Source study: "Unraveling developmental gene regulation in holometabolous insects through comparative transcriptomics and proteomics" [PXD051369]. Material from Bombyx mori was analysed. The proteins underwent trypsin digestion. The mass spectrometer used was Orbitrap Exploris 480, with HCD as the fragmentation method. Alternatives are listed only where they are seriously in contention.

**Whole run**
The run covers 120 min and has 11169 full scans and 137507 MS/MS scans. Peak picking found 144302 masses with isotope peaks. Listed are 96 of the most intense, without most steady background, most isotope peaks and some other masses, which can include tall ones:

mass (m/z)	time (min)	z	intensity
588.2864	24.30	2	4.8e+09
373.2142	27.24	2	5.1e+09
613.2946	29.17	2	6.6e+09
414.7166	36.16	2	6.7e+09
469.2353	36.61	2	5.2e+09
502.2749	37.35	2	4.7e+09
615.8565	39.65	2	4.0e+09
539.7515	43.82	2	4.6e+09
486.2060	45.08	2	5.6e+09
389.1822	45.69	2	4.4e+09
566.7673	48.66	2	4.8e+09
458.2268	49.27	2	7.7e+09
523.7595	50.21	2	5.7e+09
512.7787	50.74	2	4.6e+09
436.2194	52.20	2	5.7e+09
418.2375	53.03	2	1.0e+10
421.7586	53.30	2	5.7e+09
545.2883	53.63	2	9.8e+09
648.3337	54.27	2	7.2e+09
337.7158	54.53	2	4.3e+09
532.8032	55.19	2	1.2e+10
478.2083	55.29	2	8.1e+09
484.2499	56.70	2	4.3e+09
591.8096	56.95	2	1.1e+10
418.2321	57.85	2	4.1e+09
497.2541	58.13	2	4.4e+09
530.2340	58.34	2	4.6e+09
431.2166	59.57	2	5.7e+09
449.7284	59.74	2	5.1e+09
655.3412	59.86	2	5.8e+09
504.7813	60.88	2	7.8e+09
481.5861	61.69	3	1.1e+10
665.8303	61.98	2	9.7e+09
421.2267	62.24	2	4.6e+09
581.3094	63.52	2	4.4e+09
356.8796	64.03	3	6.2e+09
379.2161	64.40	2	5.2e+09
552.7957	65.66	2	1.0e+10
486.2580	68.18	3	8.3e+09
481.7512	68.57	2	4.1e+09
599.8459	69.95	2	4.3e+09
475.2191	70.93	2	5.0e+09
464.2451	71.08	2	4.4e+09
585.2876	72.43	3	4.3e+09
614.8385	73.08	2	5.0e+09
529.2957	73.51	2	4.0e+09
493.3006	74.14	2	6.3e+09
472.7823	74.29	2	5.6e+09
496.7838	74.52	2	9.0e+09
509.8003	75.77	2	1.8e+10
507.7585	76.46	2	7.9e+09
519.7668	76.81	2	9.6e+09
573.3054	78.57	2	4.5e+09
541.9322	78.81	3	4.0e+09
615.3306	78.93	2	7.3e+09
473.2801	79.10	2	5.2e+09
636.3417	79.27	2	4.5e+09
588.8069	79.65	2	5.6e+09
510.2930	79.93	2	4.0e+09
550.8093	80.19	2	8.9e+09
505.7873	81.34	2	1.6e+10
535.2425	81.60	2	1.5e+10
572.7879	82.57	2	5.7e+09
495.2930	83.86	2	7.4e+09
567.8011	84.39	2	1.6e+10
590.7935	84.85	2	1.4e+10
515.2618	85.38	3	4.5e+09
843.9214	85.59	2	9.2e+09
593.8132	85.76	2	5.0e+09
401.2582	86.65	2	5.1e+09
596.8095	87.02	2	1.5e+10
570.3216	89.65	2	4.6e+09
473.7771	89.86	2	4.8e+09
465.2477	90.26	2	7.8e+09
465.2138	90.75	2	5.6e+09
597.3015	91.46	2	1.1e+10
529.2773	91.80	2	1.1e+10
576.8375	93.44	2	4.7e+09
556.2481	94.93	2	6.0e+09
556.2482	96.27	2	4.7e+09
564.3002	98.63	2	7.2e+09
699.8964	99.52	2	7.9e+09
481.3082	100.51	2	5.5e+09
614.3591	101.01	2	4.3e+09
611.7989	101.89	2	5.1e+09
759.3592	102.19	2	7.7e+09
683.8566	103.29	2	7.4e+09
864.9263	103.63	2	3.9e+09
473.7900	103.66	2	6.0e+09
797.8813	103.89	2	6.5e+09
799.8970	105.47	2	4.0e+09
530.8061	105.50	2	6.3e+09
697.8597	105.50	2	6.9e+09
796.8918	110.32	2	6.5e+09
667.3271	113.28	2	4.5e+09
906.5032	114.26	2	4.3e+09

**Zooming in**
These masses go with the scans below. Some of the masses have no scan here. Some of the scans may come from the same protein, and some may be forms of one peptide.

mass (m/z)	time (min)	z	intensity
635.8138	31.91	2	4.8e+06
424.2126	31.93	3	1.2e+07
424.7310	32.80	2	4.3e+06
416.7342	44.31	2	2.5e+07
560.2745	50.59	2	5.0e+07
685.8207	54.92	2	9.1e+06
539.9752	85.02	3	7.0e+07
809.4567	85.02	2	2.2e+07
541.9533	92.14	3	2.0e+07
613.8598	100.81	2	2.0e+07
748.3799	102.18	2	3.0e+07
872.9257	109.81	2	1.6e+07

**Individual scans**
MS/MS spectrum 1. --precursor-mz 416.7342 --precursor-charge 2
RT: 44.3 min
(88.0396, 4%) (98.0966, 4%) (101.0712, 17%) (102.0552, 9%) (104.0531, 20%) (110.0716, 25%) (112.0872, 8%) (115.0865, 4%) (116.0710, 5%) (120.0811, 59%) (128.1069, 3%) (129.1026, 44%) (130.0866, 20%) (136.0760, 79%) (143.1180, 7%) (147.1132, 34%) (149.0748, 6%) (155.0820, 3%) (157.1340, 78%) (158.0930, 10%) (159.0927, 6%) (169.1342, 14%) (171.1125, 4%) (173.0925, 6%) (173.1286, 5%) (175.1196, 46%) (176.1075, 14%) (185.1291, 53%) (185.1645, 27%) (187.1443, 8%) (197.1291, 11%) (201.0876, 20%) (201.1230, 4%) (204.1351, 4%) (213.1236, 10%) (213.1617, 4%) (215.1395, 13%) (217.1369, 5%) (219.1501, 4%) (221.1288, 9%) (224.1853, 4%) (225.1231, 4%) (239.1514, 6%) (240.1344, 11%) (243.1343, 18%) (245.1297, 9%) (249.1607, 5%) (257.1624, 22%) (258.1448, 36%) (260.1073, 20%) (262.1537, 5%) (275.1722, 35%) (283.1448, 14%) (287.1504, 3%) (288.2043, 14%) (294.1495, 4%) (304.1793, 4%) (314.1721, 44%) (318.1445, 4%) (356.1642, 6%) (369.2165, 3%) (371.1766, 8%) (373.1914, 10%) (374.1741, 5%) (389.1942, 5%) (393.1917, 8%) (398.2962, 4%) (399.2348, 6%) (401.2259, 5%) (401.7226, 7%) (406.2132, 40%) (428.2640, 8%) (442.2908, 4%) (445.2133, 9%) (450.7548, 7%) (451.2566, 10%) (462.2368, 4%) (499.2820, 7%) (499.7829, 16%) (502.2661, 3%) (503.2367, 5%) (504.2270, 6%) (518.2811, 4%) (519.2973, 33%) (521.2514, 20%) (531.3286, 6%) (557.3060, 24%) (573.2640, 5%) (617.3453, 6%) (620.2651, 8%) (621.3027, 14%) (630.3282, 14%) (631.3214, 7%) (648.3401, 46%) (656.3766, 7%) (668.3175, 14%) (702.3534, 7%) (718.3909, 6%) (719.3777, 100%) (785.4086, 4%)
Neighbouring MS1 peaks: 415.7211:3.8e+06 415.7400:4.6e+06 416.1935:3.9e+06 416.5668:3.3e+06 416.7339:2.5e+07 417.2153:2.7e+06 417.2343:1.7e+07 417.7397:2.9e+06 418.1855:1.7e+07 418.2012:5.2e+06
Sequence: IAELMQK - high, 99%
What each peak is: 101.07 = immonium Q, 102.06 = immonium E, 104.05 = immonium M, 129.10 = y1-H2O, 130.09 = y1-NH3, 147.11 = y1, 157.13 = a2, 185.13 = b2, 257.16 = y2-H2O, 258.14 = y2-NH3, 275.17 = y2, 314.17 = b3, 356.16 = int. ELM-H2O, 373.19 = int. LMQ, 374.17 = int. ELM, 406.21 = y3, 445.21 = int. AELM, 502.27 = y4-NH3, 519.30 = y4, 630.33 = y5-H2O, 648.34 = y5, 702.35 = y6-NH3, 719.38 = y6

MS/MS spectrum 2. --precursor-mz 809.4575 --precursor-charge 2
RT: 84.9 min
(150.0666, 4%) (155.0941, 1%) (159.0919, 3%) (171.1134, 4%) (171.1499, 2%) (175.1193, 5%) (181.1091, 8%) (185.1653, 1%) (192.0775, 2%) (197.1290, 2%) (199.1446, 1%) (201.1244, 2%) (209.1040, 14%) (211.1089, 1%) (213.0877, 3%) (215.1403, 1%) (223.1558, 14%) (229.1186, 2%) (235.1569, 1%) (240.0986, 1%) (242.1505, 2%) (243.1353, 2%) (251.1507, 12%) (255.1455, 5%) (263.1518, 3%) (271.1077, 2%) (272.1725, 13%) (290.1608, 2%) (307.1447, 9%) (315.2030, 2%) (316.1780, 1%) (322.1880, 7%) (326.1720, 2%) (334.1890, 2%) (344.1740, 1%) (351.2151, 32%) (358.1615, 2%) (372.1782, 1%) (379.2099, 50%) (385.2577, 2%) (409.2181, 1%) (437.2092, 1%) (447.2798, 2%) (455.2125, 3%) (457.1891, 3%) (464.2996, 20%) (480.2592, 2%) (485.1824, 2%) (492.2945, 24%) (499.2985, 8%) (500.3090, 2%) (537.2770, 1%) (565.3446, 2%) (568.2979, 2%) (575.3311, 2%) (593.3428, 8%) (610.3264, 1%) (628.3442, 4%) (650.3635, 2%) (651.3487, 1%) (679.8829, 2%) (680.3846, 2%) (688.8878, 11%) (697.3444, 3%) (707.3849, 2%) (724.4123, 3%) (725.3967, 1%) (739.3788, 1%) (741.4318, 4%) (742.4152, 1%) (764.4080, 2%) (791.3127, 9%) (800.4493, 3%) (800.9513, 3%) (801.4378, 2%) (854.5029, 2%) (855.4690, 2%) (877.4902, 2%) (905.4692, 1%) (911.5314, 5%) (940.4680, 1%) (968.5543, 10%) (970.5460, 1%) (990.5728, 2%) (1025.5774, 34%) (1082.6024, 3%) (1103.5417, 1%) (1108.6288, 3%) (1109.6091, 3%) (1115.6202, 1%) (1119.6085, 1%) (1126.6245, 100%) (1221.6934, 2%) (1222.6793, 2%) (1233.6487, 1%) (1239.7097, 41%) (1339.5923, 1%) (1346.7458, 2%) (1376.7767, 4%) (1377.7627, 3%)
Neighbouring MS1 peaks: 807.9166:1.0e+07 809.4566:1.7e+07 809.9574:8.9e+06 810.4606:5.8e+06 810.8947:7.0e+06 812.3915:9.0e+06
Sequence: GLAHITGGGLLENIPR - high, 99%
What each peak is: 171.11 = b2, 175.12 = y1, 181.11 = int. AH-CO, 197.13 = int. IT-H2O, 209.10 = int. AH, 215.14 = int. IT, 223.16 = int. HI-CO, 242.15 = b3, 243.14 = int. LE, 251.15 = int. HI, 255.15 = y2-NH3, 272.17 = y2, 322.19 = int. LAH, 351.22 = a4, 379.21 = b4, 385.26 = y3, 409.22 = int. HITG, 464.30 = a5, 492.29 = b5, 499.30 = y4, 565.34 = a6, 575.33 = b6-H2O, 593.34 = b6, 610.33 = y5-H2O, 628.34 = y5, 650.36 = b7, 679.88 = y13-H2O++, 680.38 = y13-H2O++ isotope, 688.89 = y13++, 707.38 = b8, 724.41 = y14++, 741.43 = y6, 764.41 = b9, 800.45 = parent-H2O++, 800.95 = parent-NH3++, 877.49 = b10, 911.53 = y8, 968.55 = y9, 990.57 = b11, 1025.58 = y10, 1119.61 = b12, 1126.62 = y11, 1221.69 = y12-H2O, 1222.68 = y12-NH3, 1239.71 = y12, 1346.75 = b14, 1376.78 = y13

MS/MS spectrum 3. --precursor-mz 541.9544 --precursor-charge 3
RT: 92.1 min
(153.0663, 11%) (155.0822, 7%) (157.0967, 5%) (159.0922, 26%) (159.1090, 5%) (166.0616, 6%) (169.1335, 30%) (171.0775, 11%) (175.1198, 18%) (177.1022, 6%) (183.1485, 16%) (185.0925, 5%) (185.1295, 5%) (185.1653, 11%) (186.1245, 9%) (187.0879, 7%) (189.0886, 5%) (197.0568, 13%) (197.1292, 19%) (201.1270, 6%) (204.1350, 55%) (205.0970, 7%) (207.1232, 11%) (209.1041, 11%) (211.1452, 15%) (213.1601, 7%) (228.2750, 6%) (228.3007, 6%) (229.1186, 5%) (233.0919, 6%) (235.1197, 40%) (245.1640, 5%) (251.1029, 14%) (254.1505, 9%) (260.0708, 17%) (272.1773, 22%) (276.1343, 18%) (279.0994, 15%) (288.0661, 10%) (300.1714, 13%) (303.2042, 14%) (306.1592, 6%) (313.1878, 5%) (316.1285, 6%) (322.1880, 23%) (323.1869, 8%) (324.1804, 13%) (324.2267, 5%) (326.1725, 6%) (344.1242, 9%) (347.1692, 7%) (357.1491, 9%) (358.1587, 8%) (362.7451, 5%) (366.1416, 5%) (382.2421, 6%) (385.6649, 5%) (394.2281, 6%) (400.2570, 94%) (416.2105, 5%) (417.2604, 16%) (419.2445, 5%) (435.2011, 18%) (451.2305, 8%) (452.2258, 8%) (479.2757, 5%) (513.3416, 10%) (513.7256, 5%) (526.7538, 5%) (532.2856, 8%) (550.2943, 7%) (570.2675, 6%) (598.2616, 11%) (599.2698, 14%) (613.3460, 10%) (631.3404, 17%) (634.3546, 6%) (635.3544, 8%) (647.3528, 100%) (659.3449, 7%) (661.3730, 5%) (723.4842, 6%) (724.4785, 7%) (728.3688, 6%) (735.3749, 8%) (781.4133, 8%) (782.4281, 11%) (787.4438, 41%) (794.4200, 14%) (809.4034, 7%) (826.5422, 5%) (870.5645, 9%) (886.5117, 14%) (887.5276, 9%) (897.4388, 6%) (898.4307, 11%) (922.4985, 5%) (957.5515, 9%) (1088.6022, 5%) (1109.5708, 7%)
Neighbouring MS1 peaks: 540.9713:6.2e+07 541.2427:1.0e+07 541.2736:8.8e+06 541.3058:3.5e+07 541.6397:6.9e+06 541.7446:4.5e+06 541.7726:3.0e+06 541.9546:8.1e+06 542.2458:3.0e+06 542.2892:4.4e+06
Sequence: YDLAGFAVGVVDNRK - fairly high, 90%
What each peak is: 251.10 = a2, 279.10 = b2, 394.23 = y7++, 417.26 = y3, 479.28 = y9++, 532.29 = y4, 613.35 = y5-H2O, 631.34 = y5, 787.44 = y7, 886.51 = y8, 957.55 = y9

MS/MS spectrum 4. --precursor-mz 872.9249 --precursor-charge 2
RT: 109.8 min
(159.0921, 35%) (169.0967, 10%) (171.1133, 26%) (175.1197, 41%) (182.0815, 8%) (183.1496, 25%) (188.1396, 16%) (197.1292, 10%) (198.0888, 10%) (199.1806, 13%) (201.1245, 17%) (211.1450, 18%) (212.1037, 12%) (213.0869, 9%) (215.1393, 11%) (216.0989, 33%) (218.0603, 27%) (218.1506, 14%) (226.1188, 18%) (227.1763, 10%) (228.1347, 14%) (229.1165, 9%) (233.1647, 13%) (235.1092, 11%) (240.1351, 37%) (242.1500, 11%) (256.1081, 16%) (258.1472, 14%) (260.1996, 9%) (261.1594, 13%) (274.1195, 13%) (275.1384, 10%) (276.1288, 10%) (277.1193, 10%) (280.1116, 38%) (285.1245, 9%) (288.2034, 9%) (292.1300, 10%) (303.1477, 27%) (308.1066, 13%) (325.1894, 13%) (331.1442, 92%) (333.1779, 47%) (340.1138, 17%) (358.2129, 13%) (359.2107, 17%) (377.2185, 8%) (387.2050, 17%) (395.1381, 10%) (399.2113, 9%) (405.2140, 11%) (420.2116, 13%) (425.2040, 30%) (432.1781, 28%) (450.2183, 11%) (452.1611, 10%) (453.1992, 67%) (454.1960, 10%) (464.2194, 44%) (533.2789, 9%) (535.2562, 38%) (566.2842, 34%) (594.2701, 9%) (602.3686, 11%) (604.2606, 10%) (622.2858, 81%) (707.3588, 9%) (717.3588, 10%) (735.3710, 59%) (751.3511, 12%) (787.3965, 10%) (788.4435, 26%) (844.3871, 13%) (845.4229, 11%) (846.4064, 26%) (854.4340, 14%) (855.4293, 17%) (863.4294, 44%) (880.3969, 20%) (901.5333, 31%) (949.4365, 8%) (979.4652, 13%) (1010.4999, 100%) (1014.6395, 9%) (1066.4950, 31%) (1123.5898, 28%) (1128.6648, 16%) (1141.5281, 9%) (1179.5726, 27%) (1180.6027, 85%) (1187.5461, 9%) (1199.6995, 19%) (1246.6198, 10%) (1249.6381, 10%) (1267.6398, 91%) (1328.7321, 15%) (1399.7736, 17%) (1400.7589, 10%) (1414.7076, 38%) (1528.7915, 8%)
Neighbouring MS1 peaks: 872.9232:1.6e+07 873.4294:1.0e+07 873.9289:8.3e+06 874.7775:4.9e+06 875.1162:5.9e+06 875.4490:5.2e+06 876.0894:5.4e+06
Sequence: LGC[+57.0215]FSGLFQLSAMGEK - high, 99%
What each peak is: 171.11 = b2, 201.12 = int. LS, 218.06 = int. GC[+57.0215], 233.16 = int. LF-CO, 235.11 = int. FS, 242.15 = int. QL, 258.15 = y2-H2O, 261.16 = int. LF, 274.12 = int. FSG-H2O, 280.11 = int. C[+57.0215]F-CO, 292.13 = int. FSG, 303.15 = a3, 308.11 = int. C[+57.0215]F, 331.14 = b3, 333.18 = y3, 395.14 = int. C[+57.0215]FS, 405.21 = int. FSGL, 452.16 = int. GC[+57.0215]FS, 464.22 = y4, 535.26 = y5, 604.26 = b6-H2O, 622.29 = y6, 717.36 = y7-H2O, 735.37 = y7, 845.42 = y8-H2O, 846.41 = y8-NH3, 863.43 = y8, 1010.50 = y9, 1123.59 = y10, 1180.60 = y11, 1249.64 = y12-H2O, 1267.64 = y12, 1414.71 = y13

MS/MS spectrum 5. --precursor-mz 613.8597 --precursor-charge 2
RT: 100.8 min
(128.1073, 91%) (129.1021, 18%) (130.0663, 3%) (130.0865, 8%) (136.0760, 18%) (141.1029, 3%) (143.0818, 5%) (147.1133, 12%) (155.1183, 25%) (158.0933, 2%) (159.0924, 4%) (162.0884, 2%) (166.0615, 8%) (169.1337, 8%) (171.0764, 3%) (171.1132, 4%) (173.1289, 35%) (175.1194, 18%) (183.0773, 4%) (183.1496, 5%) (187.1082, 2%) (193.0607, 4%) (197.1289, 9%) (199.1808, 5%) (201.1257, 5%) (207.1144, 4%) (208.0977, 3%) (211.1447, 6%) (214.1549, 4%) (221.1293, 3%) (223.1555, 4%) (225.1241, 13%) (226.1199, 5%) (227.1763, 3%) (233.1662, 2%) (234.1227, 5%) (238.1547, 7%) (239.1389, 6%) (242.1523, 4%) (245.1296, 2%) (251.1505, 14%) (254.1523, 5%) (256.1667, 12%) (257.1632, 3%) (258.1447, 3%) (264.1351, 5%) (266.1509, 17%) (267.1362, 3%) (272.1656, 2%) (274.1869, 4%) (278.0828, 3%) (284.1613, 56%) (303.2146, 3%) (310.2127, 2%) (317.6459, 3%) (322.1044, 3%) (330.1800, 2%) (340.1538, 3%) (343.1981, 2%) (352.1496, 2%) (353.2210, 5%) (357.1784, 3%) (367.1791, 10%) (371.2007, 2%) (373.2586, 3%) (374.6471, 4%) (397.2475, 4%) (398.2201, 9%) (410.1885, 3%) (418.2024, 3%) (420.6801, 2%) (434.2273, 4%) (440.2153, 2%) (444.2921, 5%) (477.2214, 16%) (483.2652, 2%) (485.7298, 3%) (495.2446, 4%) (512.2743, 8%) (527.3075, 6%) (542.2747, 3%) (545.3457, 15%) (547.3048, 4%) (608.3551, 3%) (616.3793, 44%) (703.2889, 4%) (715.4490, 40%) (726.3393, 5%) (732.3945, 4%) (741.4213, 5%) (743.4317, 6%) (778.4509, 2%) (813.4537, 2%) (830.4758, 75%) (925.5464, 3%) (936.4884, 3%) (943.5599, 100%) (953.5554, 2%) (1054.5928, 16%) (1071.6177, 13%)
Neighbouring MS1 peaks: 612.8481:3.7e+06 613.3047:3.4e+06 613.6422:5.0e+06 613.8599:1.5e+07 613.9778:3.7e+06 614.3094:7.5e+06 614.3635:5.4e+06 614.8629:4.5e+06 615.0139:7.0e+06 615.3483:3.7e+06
Sequence: [+42.0106]-LQLDVATAVVR - medium, 75%
What each peak is: 128.11 = a1, 158.09 = y1-NH3, 171.11 = int. VA, 175.12 = y1, 214.15 = int. QL-CO, 242.15 = int. QL, 256.17 = a2, 257.16 = y2-NH3, 266.15 = b2-H2O, 267.14 = b2-NH3, 274.19 = y2, 284.16 = b2, 343.20 = int. VATA, 357.18 = int. QLD, 373.26 = y3, 397.25 = b3, 444.29 = y4, 495.24 = b4-NH3, 512.27 = b4, 527.31 = y10-H2O++, 545.35 = y5, 616.38 = y6, 715.45 = y7, 813.45 = y8-NH3, 830.48 = y8, 925.55 = y9-H2O, 943.56 = y9, 1054.59 = y10-NH3, 1071.62 = y10

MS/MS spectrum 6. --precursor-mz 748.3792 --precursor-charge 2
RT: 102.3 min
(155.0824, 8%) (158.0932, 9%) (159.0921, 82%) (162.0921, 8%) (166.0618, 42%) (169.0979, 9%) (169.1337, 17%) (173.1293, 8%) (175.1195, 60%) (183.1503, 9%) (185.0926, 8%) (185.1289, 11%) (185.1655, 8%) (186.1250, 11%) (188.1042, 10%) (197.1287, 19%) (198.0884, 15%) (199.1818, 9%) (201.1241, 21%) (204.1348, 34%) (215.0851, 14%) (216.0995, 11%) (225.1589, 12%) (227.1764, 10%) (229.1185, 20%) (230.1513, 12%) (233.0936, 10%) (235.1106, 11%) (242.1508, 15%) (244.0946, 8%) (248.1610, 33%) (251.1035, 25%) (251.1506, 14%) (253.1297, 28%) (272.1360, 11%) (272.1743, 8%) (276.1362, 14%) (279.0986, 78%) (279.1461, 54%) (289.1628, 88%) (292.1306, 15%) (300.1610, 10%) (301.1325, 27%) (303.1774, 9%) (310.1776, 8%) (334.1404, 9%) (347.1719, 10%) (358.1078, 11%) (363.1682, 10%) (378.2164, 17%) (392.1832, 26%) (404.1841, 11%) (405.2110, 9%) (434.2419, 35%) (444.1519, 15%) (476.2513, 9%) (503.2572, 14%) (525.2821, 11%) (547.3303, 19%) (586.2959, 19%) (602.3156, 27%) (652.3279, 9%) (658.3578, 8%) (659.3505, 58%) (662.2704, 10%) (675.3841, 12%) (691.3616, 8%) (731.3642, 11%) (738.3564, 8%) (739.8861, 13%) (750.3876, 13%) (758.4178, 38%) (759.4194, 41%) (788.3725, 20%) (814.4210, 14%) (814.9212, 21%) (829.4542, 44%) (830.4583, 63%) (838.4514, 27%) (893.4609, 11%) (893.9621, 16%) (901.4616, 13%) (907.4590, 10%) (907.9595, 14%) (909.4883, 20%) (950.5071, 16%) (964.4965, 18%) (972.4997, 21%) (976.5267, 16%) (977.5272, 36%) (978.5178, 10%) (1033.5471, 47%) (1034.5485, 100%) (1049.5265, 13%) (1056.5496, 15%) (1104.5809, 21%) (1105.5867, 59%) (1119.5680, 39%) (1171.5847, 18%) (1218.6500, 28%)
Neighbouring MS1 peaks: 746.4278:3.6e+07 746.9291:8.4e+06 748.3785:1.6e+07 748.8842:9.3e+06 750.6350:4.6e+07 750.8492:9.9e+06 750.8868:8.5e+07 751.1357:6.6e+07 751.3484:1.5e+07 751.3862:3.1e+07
Compared with scan 3, the neutral mass is about 128.10 Da lighter. Recurring here: that scan's b2. Moved by the same mass: scan 3's y3 to 289.16 (y2 here), y7 to 659.35 (y6 here), y8 to 758.42 (y7 here), y9 to 829.45 (y8 here).
Sequence: YDLAGFAVGVVDNR - high, 99%
What each peak is: 158.09 = y1-NH3, 175.12 = y1, 242.15 = int. LAG, 251.10 = a2, 272.14 = y2-NH3, 276.14 = int. AGF, 279.10 = b2, 289.16 = y2, 347.17 = int. AGFA, 392.18 = b3, 503.26 = y4, 659.35 = y6, 738.36 = b7, 758.42 = y7, 829.45 = y8, 976.53 = y9, 1033.55 = y10, 1104.58 = y11

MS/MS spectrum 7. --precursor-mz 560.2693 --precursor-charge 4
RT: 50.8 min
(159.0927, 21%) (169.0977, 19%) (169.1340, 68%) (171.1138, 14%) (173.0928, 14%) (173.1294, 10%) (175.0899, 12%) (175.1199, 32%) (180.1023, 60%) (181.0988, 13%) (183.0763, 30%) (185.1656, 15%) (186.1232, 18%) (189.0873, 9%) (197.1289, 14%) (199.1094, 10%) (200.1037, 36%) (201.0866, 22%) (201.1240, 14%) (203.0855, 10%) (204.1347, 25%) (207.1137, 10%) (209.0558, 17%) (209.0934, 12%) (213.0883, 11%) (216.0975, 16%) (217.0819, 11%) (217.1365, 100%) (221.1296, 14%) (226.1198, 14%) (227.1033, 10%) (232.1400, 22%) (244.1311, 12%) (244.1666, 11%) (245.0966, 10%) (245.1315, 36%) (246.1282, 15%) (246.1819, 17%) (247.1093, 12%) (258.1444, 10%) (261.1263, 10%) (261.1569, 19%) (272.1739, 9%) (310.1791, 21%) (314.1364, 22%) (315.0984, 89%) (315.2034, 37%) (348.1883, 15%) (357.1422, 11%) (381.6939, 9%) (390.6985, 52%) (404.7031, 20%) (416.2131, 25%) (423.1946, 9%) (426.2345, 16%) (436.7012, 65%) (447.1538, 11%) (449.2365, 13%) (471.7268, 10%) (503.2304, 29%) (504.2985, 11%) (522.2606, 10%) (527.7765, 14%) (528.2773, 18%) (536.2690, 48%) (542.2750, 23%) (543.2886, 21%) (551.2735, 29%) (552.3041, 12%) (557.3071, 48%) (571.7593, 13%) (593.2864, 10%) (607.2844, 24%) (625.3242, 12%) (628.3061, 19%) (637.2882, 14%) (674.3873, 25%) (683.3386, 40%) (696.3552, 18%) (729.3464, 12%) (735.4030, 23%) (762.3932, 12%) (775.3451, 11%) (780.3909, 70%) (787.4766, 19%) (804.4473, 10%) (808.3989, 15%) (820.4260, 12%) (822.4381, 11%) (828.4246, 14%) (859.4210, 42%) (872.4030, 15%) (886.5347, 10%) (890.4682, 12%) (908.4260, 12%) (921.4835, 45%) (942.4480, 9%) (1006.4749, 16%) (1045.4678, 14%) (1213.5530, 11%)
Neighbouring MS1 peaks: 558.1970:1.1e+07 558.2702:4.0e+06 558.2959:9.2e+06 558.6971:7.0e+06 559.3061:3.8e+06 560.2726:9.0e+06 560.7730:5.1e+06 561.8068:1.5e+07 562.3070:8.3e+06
Sequence: IMAETGHKYEEPAPFSTSNK as its M+1 isotope - fairly high, 90%
What each peak is: 217.14 = a2, 244.13 = y2-NH3, 245.13 = b2, 261.16 = y2, 348.19 = y3, 381.69 = y7-H2O++, 390.70 = y7++, 449.24 = y4, 536.27 = y5, 683.34 = y6, 729.35 = b13++, 780.39 = y7

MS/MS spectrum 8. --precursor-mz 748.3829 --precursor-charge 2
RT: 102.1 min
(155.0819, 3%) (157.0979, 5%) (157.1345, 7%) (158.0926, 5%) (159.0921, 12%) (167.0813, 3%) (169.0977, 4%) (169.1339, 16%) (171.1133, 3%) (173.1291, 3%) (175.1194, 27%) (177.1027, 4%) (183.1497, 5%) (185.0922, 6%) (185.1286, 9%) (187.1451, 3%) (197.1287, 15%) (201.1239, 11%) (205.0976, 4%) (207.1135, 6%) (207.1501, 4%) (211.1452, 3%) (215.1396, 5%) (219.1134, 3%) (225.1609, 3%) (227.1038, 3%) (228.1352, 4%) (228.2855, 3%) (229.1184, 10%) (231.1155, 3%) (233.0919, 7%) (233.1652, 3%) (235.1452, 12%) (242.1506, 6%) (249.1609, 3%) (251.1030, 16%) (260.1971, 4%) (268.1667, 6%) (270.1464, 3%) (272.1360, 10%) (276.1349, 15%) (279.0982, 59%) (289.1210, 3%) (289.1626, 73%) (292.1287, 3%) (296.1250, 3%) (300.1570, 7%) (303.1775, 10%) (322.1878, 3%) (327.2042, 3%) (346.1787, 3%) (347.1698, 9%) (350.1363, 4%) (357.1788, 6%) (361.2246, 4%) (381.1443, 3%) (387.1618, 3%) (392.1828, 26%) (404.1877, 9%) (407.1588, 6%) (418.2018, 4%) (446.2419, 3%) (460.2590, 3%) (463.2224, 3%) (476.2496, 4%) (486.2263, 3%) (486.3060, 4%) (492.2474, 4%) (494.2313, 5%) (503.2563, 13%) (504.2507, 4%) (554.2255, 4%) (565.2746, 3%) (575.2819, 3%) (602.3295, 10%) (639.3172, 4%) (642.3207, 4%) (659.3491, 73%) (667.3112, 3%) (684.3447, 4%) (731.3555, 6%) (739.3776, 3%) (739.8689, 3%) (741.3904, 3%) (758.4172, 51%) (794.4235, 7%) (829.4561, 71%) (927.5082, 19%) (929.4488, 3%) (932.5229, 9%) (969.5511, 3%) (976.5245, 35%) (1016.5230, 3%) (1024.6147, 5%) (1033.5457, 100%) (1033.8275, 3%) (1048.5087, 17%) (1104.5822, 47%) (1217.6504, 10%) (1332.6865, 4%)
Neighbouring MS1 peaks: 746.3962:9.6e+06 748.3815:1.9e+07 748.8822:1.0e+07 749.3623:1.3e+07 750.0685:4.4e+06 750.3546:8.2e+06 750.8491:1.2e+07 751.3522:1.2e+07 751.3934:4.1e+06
The same precursor as scan 6 and at about the same time. Recurring here: scan 6's y2, y4, y6, y7, y8, y9, y10 and y11.
Sequence: YDLAGFAVGVVDNR - high, 99%
What each peak is: 157.10 = int. VG, 157.13 = int. LA-CO, 158.09 = y1-NH3, 171.11 = int. AV, 175.12 = y1, 177.10 = int. GF-CO, 185.13 = int. LA, 201.12 = int. DL-CO, 205.10 = int. GF, 219.11 = int. FA, 228.14 = int. AVG, 229.12 = int. DL, 242.15 = int. LAG, 251.10 = a2, 272.14 = y2-NH3, 276.13 = int. AGF, 279.10 = b2, 289.16 = y2, 300.16 = int. DLA, 327.20 = int. AVGV, 347.17 = int. AGFA, 357.18 = int. DLAG, 387.16 = y3-NH3, 392.18 = b3, 404.19 = y3, 463.22 = b4, 503.26 = y4, 602.33 = y5, 639.32 = a6, 642.32 = y6-NH3, 659.35 = y6, 667.31 = b6, 739.38 = parent-H2O++, 739.87 = parent-NH3++, 741.39 = y7-NH3, 758.42 = y7, 829.46 = y8, 976.52 = y9, 1016.52 = y10-NH3, 1033.55 = y10, 1104.58 = y11, 1332.69 = y13

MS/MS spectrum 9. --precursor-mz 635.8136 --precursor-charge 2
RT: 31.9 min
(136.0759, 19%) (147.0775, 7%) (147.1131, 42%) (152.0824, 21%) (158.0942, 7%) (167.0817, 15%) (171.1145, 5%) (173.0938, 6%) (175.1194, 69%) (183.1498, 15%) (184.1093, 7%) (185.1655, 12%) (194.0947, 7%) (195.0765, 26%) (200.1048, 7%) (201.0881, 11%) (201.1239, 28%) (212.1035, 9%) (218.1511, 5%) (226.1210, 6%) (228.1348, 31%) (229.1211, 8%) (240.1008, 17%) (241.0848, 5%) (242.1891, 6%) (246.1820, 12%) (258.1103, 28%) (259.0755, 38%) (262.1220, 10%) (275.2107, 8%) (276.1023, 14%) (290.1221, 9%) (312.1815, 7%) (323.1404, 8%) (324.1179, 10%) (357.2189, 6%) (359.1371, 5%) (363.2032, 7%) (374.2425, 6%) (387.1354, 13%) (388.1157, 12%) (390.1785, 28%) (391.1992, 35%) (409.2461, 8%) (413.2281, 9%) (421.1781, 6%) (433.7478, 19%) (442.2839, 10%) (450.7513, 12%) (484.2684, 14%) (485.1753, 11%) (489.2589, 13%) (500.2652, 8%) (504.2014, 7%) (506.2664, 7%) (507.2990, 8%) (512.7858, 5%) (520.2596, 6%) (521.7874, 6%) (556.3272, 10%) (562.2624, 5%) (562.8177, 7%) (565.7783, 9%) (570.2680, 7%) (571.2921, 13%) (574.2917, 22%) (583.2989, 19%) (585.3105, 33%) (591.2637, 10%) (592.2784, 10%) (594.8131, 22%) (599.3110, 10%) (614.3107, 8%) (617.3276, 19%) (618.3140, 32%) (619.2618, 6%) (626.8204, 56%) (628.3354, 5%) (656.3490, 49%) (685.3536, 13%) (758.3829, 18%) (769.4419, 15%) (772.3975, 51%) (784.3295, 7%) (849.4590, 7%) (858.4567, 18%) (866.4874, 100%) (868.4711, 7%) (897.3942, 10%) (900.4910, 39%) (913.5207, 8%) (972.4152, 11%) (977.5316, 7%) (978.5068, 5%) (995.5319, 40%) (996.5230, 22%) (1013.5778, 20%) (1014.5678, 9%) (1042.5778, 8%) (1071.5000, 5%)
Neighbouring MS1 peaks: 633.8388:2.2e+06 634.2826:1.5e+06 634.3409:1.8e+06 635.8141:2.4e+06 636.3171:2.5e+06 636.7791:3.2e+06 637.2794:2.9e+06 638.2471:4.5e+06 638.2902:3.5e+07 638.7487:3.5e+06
Sequence: QM[+15.9949]EPLATATHR - high, 99%
What each peak is: 158.09 = y1-NH3, 175.12 = y1, 212.10 = b2-CH4SO, 259.08 = b2-NH3, 276.10 = b2, 312.18 = y2, 387.14 = b3-H2O, 388.12 = b3-NH3, 413.23 = y3, 433.75 = y8++, 484.27 = y4, 485.18 = b4-NH3, 489.26 = y9-H2O++, 585.31 = y5, 626.82 = parent-H2O++, 656.35 = y6, 769.44 = y7, 849.46 = y8-NH3, 866.49 = y8, 977.53 = y9-H2O, 978.51 = y9-NH3, 995.53 = y9

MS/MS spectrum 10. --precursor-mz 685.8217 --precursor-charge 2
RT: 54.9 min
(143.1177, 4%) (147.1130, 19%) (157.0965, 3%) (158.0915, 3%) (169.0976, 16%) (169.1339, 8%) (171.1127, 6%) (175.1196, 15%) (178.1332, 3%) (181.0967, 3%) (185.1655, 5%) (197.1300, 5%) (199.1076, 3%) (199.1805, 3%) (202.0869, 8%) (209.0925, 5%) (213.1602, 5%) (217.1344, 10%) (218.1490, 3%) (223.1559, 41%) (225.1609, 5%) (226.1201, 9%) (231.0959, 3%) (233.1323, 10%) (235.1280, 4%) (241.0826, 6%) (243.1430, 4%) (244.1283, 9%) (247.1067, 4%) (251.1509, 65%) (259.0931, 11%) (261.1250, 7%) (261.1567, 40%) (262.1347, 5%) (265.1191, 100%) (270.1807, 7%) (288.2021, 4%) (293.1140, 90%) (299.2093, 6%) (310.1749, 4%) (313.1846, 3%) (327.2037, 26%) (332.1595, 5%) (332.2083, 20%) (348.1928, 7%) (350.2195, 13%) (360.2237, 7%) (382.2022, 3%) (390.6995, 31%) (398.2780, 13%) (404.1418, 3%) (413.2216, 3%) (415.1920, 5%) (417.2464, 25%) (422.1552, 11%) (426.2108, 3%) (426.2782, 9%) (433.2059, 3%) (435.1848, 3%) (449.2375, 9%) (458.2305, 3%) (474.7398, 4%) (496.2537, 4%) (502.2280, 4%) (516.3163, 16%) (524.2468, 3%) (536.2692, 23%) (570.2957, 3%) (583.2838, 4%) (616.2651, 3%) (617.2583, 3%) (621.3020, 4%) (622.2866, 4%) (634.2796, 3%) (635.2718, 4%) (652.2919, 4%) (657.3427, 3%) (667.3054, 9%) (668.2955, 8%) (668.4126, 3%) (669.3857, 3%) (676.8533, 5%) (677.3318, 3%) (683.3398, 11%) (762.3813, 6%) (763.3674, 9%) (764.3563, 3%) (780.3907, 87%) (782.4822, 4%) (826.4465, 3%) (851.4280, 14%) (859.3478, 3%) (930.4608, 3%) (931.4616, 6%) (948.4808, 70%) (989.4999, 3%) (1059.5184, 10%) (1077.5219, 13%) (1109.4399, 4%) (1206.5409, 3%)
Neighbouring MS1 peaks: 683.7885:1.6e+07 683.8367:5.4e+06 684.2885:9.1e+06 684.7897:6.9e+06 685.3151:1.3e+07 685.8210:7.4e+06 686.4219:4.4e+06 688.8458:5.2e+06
Sequence: YEEPAPFSTSNK as its M+1 isotope - high, 99%
What each peak is: 147.11 = y1, 169.10 = int. PA, 231.10 = int. EE-CO, 241.08 = int. EE-H2O, 244.13 = y2-NH3, 259.09 = int. EE, 261.16 = y2, 265.12 = a2, 293.11 = b2, 332.16 = int. PFS, 348.19 = y3, 390.70 = y7++, 404.14 = b3-H2O, 413.22 = int. PAPF, 422.16 = b3, 433.21 = int. PFST, 449.24 = y4, 474.74 = y9++, 536.27 = y5, 683.34 = y6, 762.38 = y7-H2O, 763.37 = y7-NH3, 780.39 = y7, 851.43 = y8, 930.46 = y9-H2O, 931.46 = y9-NH3, 948.48 = y9, 1059.52 = y10-H2O, 1077.52 = y10

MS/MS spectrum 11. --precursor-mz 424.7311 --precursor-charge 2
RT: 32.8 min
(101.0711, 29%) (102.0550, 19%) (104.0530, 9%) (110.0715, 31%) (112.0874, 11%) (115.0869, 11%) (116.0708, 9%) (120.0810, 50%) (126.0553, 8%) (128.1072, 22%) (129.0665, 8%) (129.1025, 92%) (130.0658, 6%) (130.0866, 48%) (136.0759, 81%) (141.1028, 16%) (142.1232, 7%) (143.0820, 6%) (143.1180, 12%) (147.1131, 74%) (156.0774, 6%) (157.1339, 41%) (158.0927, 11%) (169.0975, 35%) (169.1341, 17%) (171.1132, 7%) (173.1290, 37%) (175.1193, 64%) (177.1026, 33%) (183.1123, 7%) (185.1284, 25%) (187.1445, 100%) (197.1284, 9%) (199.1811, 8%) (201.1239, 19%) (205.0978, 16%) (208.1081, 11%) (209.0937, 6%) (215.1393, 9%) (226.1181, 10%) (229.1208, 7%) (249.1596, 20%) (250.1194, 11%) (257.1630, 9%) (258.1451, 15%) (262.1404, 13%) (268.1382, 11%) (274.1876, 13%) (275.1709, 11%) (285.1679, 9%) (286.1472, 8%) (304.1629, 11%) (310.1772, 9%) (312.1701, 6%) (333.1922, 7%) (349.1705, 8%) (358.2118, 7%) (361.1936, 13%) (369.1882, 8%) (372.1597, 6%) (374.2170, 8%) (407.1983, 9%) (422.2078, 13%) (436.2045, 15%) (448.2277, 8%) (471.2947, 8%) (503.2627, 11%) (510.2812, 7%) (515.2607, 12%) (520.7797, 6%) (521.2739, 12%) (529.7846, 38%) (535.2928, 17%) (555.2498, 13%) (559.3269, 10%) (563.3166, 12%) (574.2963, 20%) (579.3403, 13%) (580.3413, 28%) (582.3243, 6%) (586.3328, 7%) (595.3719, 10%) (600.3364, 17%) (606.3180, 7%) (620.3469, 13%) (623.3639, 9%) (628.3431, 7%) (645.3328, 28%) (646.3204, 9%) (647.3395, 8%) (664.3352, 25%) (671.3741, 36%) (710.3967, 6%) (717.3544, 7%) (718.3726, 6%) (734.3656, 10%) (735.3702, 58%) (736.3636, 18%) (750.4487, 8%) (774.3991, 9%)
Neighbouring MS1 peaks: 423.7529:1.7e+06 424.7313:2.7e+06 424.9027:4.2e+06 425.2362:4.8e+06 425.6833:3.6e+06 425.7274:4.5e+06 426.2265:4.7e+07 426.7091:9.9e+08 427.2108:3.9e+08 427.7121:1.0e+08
Compared with scan 1, this peptide measures about 15.99 Da heavier. The peaks in common include that scan's b2, y1 and y2. Moved by the same mass: that scan's y3 to 422.21, y4 to 535.29, y5 to 664.34, y6 to 735.37.
Sequence: IAELM[+15.9949]QK - high, 99%
What each peak is: 101.07 = immonium Q, 102.06 = immonium E, 104.05 = immonium M, 129.10 = y1-H2O, 130.09 = y1-NH3, 147.11 = y1, 157.13 = a2, 185.13 = b2, 257.16 = y2-H2O, 258.15 = y2-NH3, 275.17 = y2, 358.21 = y3-CH4SO, 422.21 = y3, 471.29 = y4-CH4SO, 535.29 = y4, 574.30 = b5, 600.34 = y5-CH4SO, 646.32 = y5-H2O, 664.34 = y5, 671.37 = y6-CH4SO, 717.35 = y6-H2O, 735.37 = y6

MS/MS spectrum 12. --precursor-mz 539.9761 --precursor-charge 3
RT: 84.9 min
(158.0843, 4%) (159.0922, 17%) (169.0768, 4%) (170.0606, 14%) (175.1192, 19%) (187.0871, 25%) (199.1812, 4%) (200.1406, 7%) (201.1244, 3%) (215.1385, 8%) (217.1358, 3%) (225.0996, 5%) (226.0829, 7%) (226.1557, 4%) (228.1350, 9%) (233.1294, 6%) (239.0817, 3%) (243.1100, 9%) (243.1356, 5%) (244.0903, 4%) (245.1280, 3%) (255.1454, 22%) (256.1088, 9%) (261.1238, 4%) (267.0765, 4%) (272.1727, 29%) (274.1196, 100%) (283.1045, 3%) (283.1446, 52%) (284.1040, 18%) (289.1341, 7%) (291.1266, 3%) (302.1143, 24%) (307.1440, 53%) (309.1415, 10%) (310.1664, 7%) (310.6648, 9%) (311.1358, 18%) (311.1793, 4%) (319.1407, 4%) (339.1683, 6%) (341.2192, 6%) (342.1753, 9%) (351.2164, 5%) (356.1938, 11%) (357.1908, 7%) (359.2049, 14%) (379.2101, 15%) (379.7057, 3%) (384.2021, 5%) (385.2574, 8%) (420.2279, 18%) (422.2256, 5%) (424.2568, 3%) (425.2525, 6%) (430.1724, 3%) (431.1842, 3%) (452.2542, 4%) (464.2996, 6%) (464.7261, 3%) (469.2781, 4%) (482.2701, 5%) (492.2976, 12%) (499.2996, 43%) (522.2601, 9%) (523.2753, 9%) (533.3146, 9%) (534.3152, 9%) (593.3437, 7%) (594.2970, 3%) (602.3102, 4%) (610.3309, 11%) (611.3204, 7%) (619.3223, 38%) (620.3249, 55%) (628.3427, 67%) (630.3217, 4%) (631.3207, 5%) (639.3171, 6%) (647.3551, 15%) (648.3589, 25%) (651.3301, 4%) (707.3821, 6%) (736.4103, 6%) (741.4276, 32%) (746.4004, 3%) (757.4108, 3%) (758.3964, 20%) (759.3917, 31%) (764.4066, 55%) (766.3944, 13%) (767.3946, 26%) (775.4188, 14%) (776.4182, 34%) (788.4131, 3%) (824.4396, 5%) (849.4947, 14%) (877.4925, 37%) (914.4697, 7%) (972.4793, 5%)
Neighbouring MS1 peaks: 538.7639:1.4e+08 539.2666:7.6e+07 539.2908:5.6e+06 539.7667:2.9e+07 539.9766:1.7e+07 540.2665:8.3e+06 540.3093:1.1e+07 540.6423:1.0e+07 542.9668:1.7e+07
Same neutral mass as scan 2, at another charge and at about the same time. The peaks in common include that scan's b9, b10, y1, y2, y3, y4, y5 and y6.
Sequence: GLAHITGGGLLENIPR - high, 99%
What each peak is: 175.12 = y1, 228.14 = int. GGL, 255.15 = y2-NH3, 272.17 = y2, 341.22 = int. GGLL, 351.22 = a4, 379.21 = b4, 385.26 = y3, 464.30 = a5, 482.27 = y4-NH3, 492.30 = b5, 499.30 = y4, 593.34 = b6, 610.33 = y5-H2O, 611.32 = y5-NH3, 628.34 = y5, 707.38 = b8, 736.41 = a9, 741.43 = y6, 746.40 = b9-H2O, 764.41 = b9, 849.49 = a10, 877.49 = b10

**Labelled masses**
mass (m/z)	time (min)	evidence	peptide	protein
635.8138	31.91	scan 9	QM[+15.9949]EPLATATHR	Trifunctional purine biosynthetic protein adenosine-3 (A0A8R1WJ54)
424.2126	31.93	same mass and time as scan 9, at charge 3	QM[+15.9949]EPLATATHR	Trifunctional purine biosynthetic protein adenosine-3 (A0A8R1WJ54)
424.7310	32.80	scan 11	IAELM[+15.9949]QK	Trifunctional purine biosynthetic protein adenosine-3 (A0A8R1WJ54)
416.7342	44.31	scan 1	IAELMQK	Trifunctional purine biosynthetic protein adenosine-3 (A0A8R1WJ54)
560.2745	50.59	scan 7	IMAETGHKYEEPAPFSTSNK as its M+1 isotope	Trifunctional purine biosynthetic protein adenosine-3 (A0A8R1WJ54)
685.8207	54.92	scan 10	YEEPAPFSTSNK as its M+1 isotope	Trifunctional purine biosynthetic protein adenosine-3 (A0A8R1WJ54)
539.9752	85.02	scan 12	GLAHITGGGLLENIPR	Trifunctional purine biosynthetic protein adenosine-3 (A0A8R1WJ54)
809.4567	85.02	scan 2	GLAHITGGGLLENIPR	Trifunctional purine biosynthetic protein adenosine-3 (A0A8R1WJ54)
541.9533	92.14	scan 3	YDLAGFAVGVVDNRK	Trifunctional purine biosynthetic protein adenosine-3 (A0A8R1WJ54)
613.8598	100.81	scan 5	[+42.0106]-LQLDVATAVVR (uncertain)	Trifunctional purine biosynthetic protein adenosine-3 (A0A8R1WJ54), if the peptide is right
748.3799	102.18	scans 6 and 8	YDLAGFAVGVVDNR	Trifunctional purine biosynthetic protein adenosine-3 (A0A8R1WJ54)
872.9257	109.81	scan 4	LGC[+57.0215]FSGLFQLSAMGEK	Trifunctional purine biosynthetic protein adenosine-3 (A0A8R1WJ54)

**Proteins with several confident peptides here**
- Scans 1, 2, 3, 4, 6, 7, 8, 9, 10, 11 and 12: 8 peptides of Trifunctional purine biosynthetic protein adenosine-3 (A0A8R1WJ54). These scans cover residues 453-463, 470-485, 504-510, 585-599, 630-649 and 677-692 of its 1364 residues. Scan 5 may belong here too.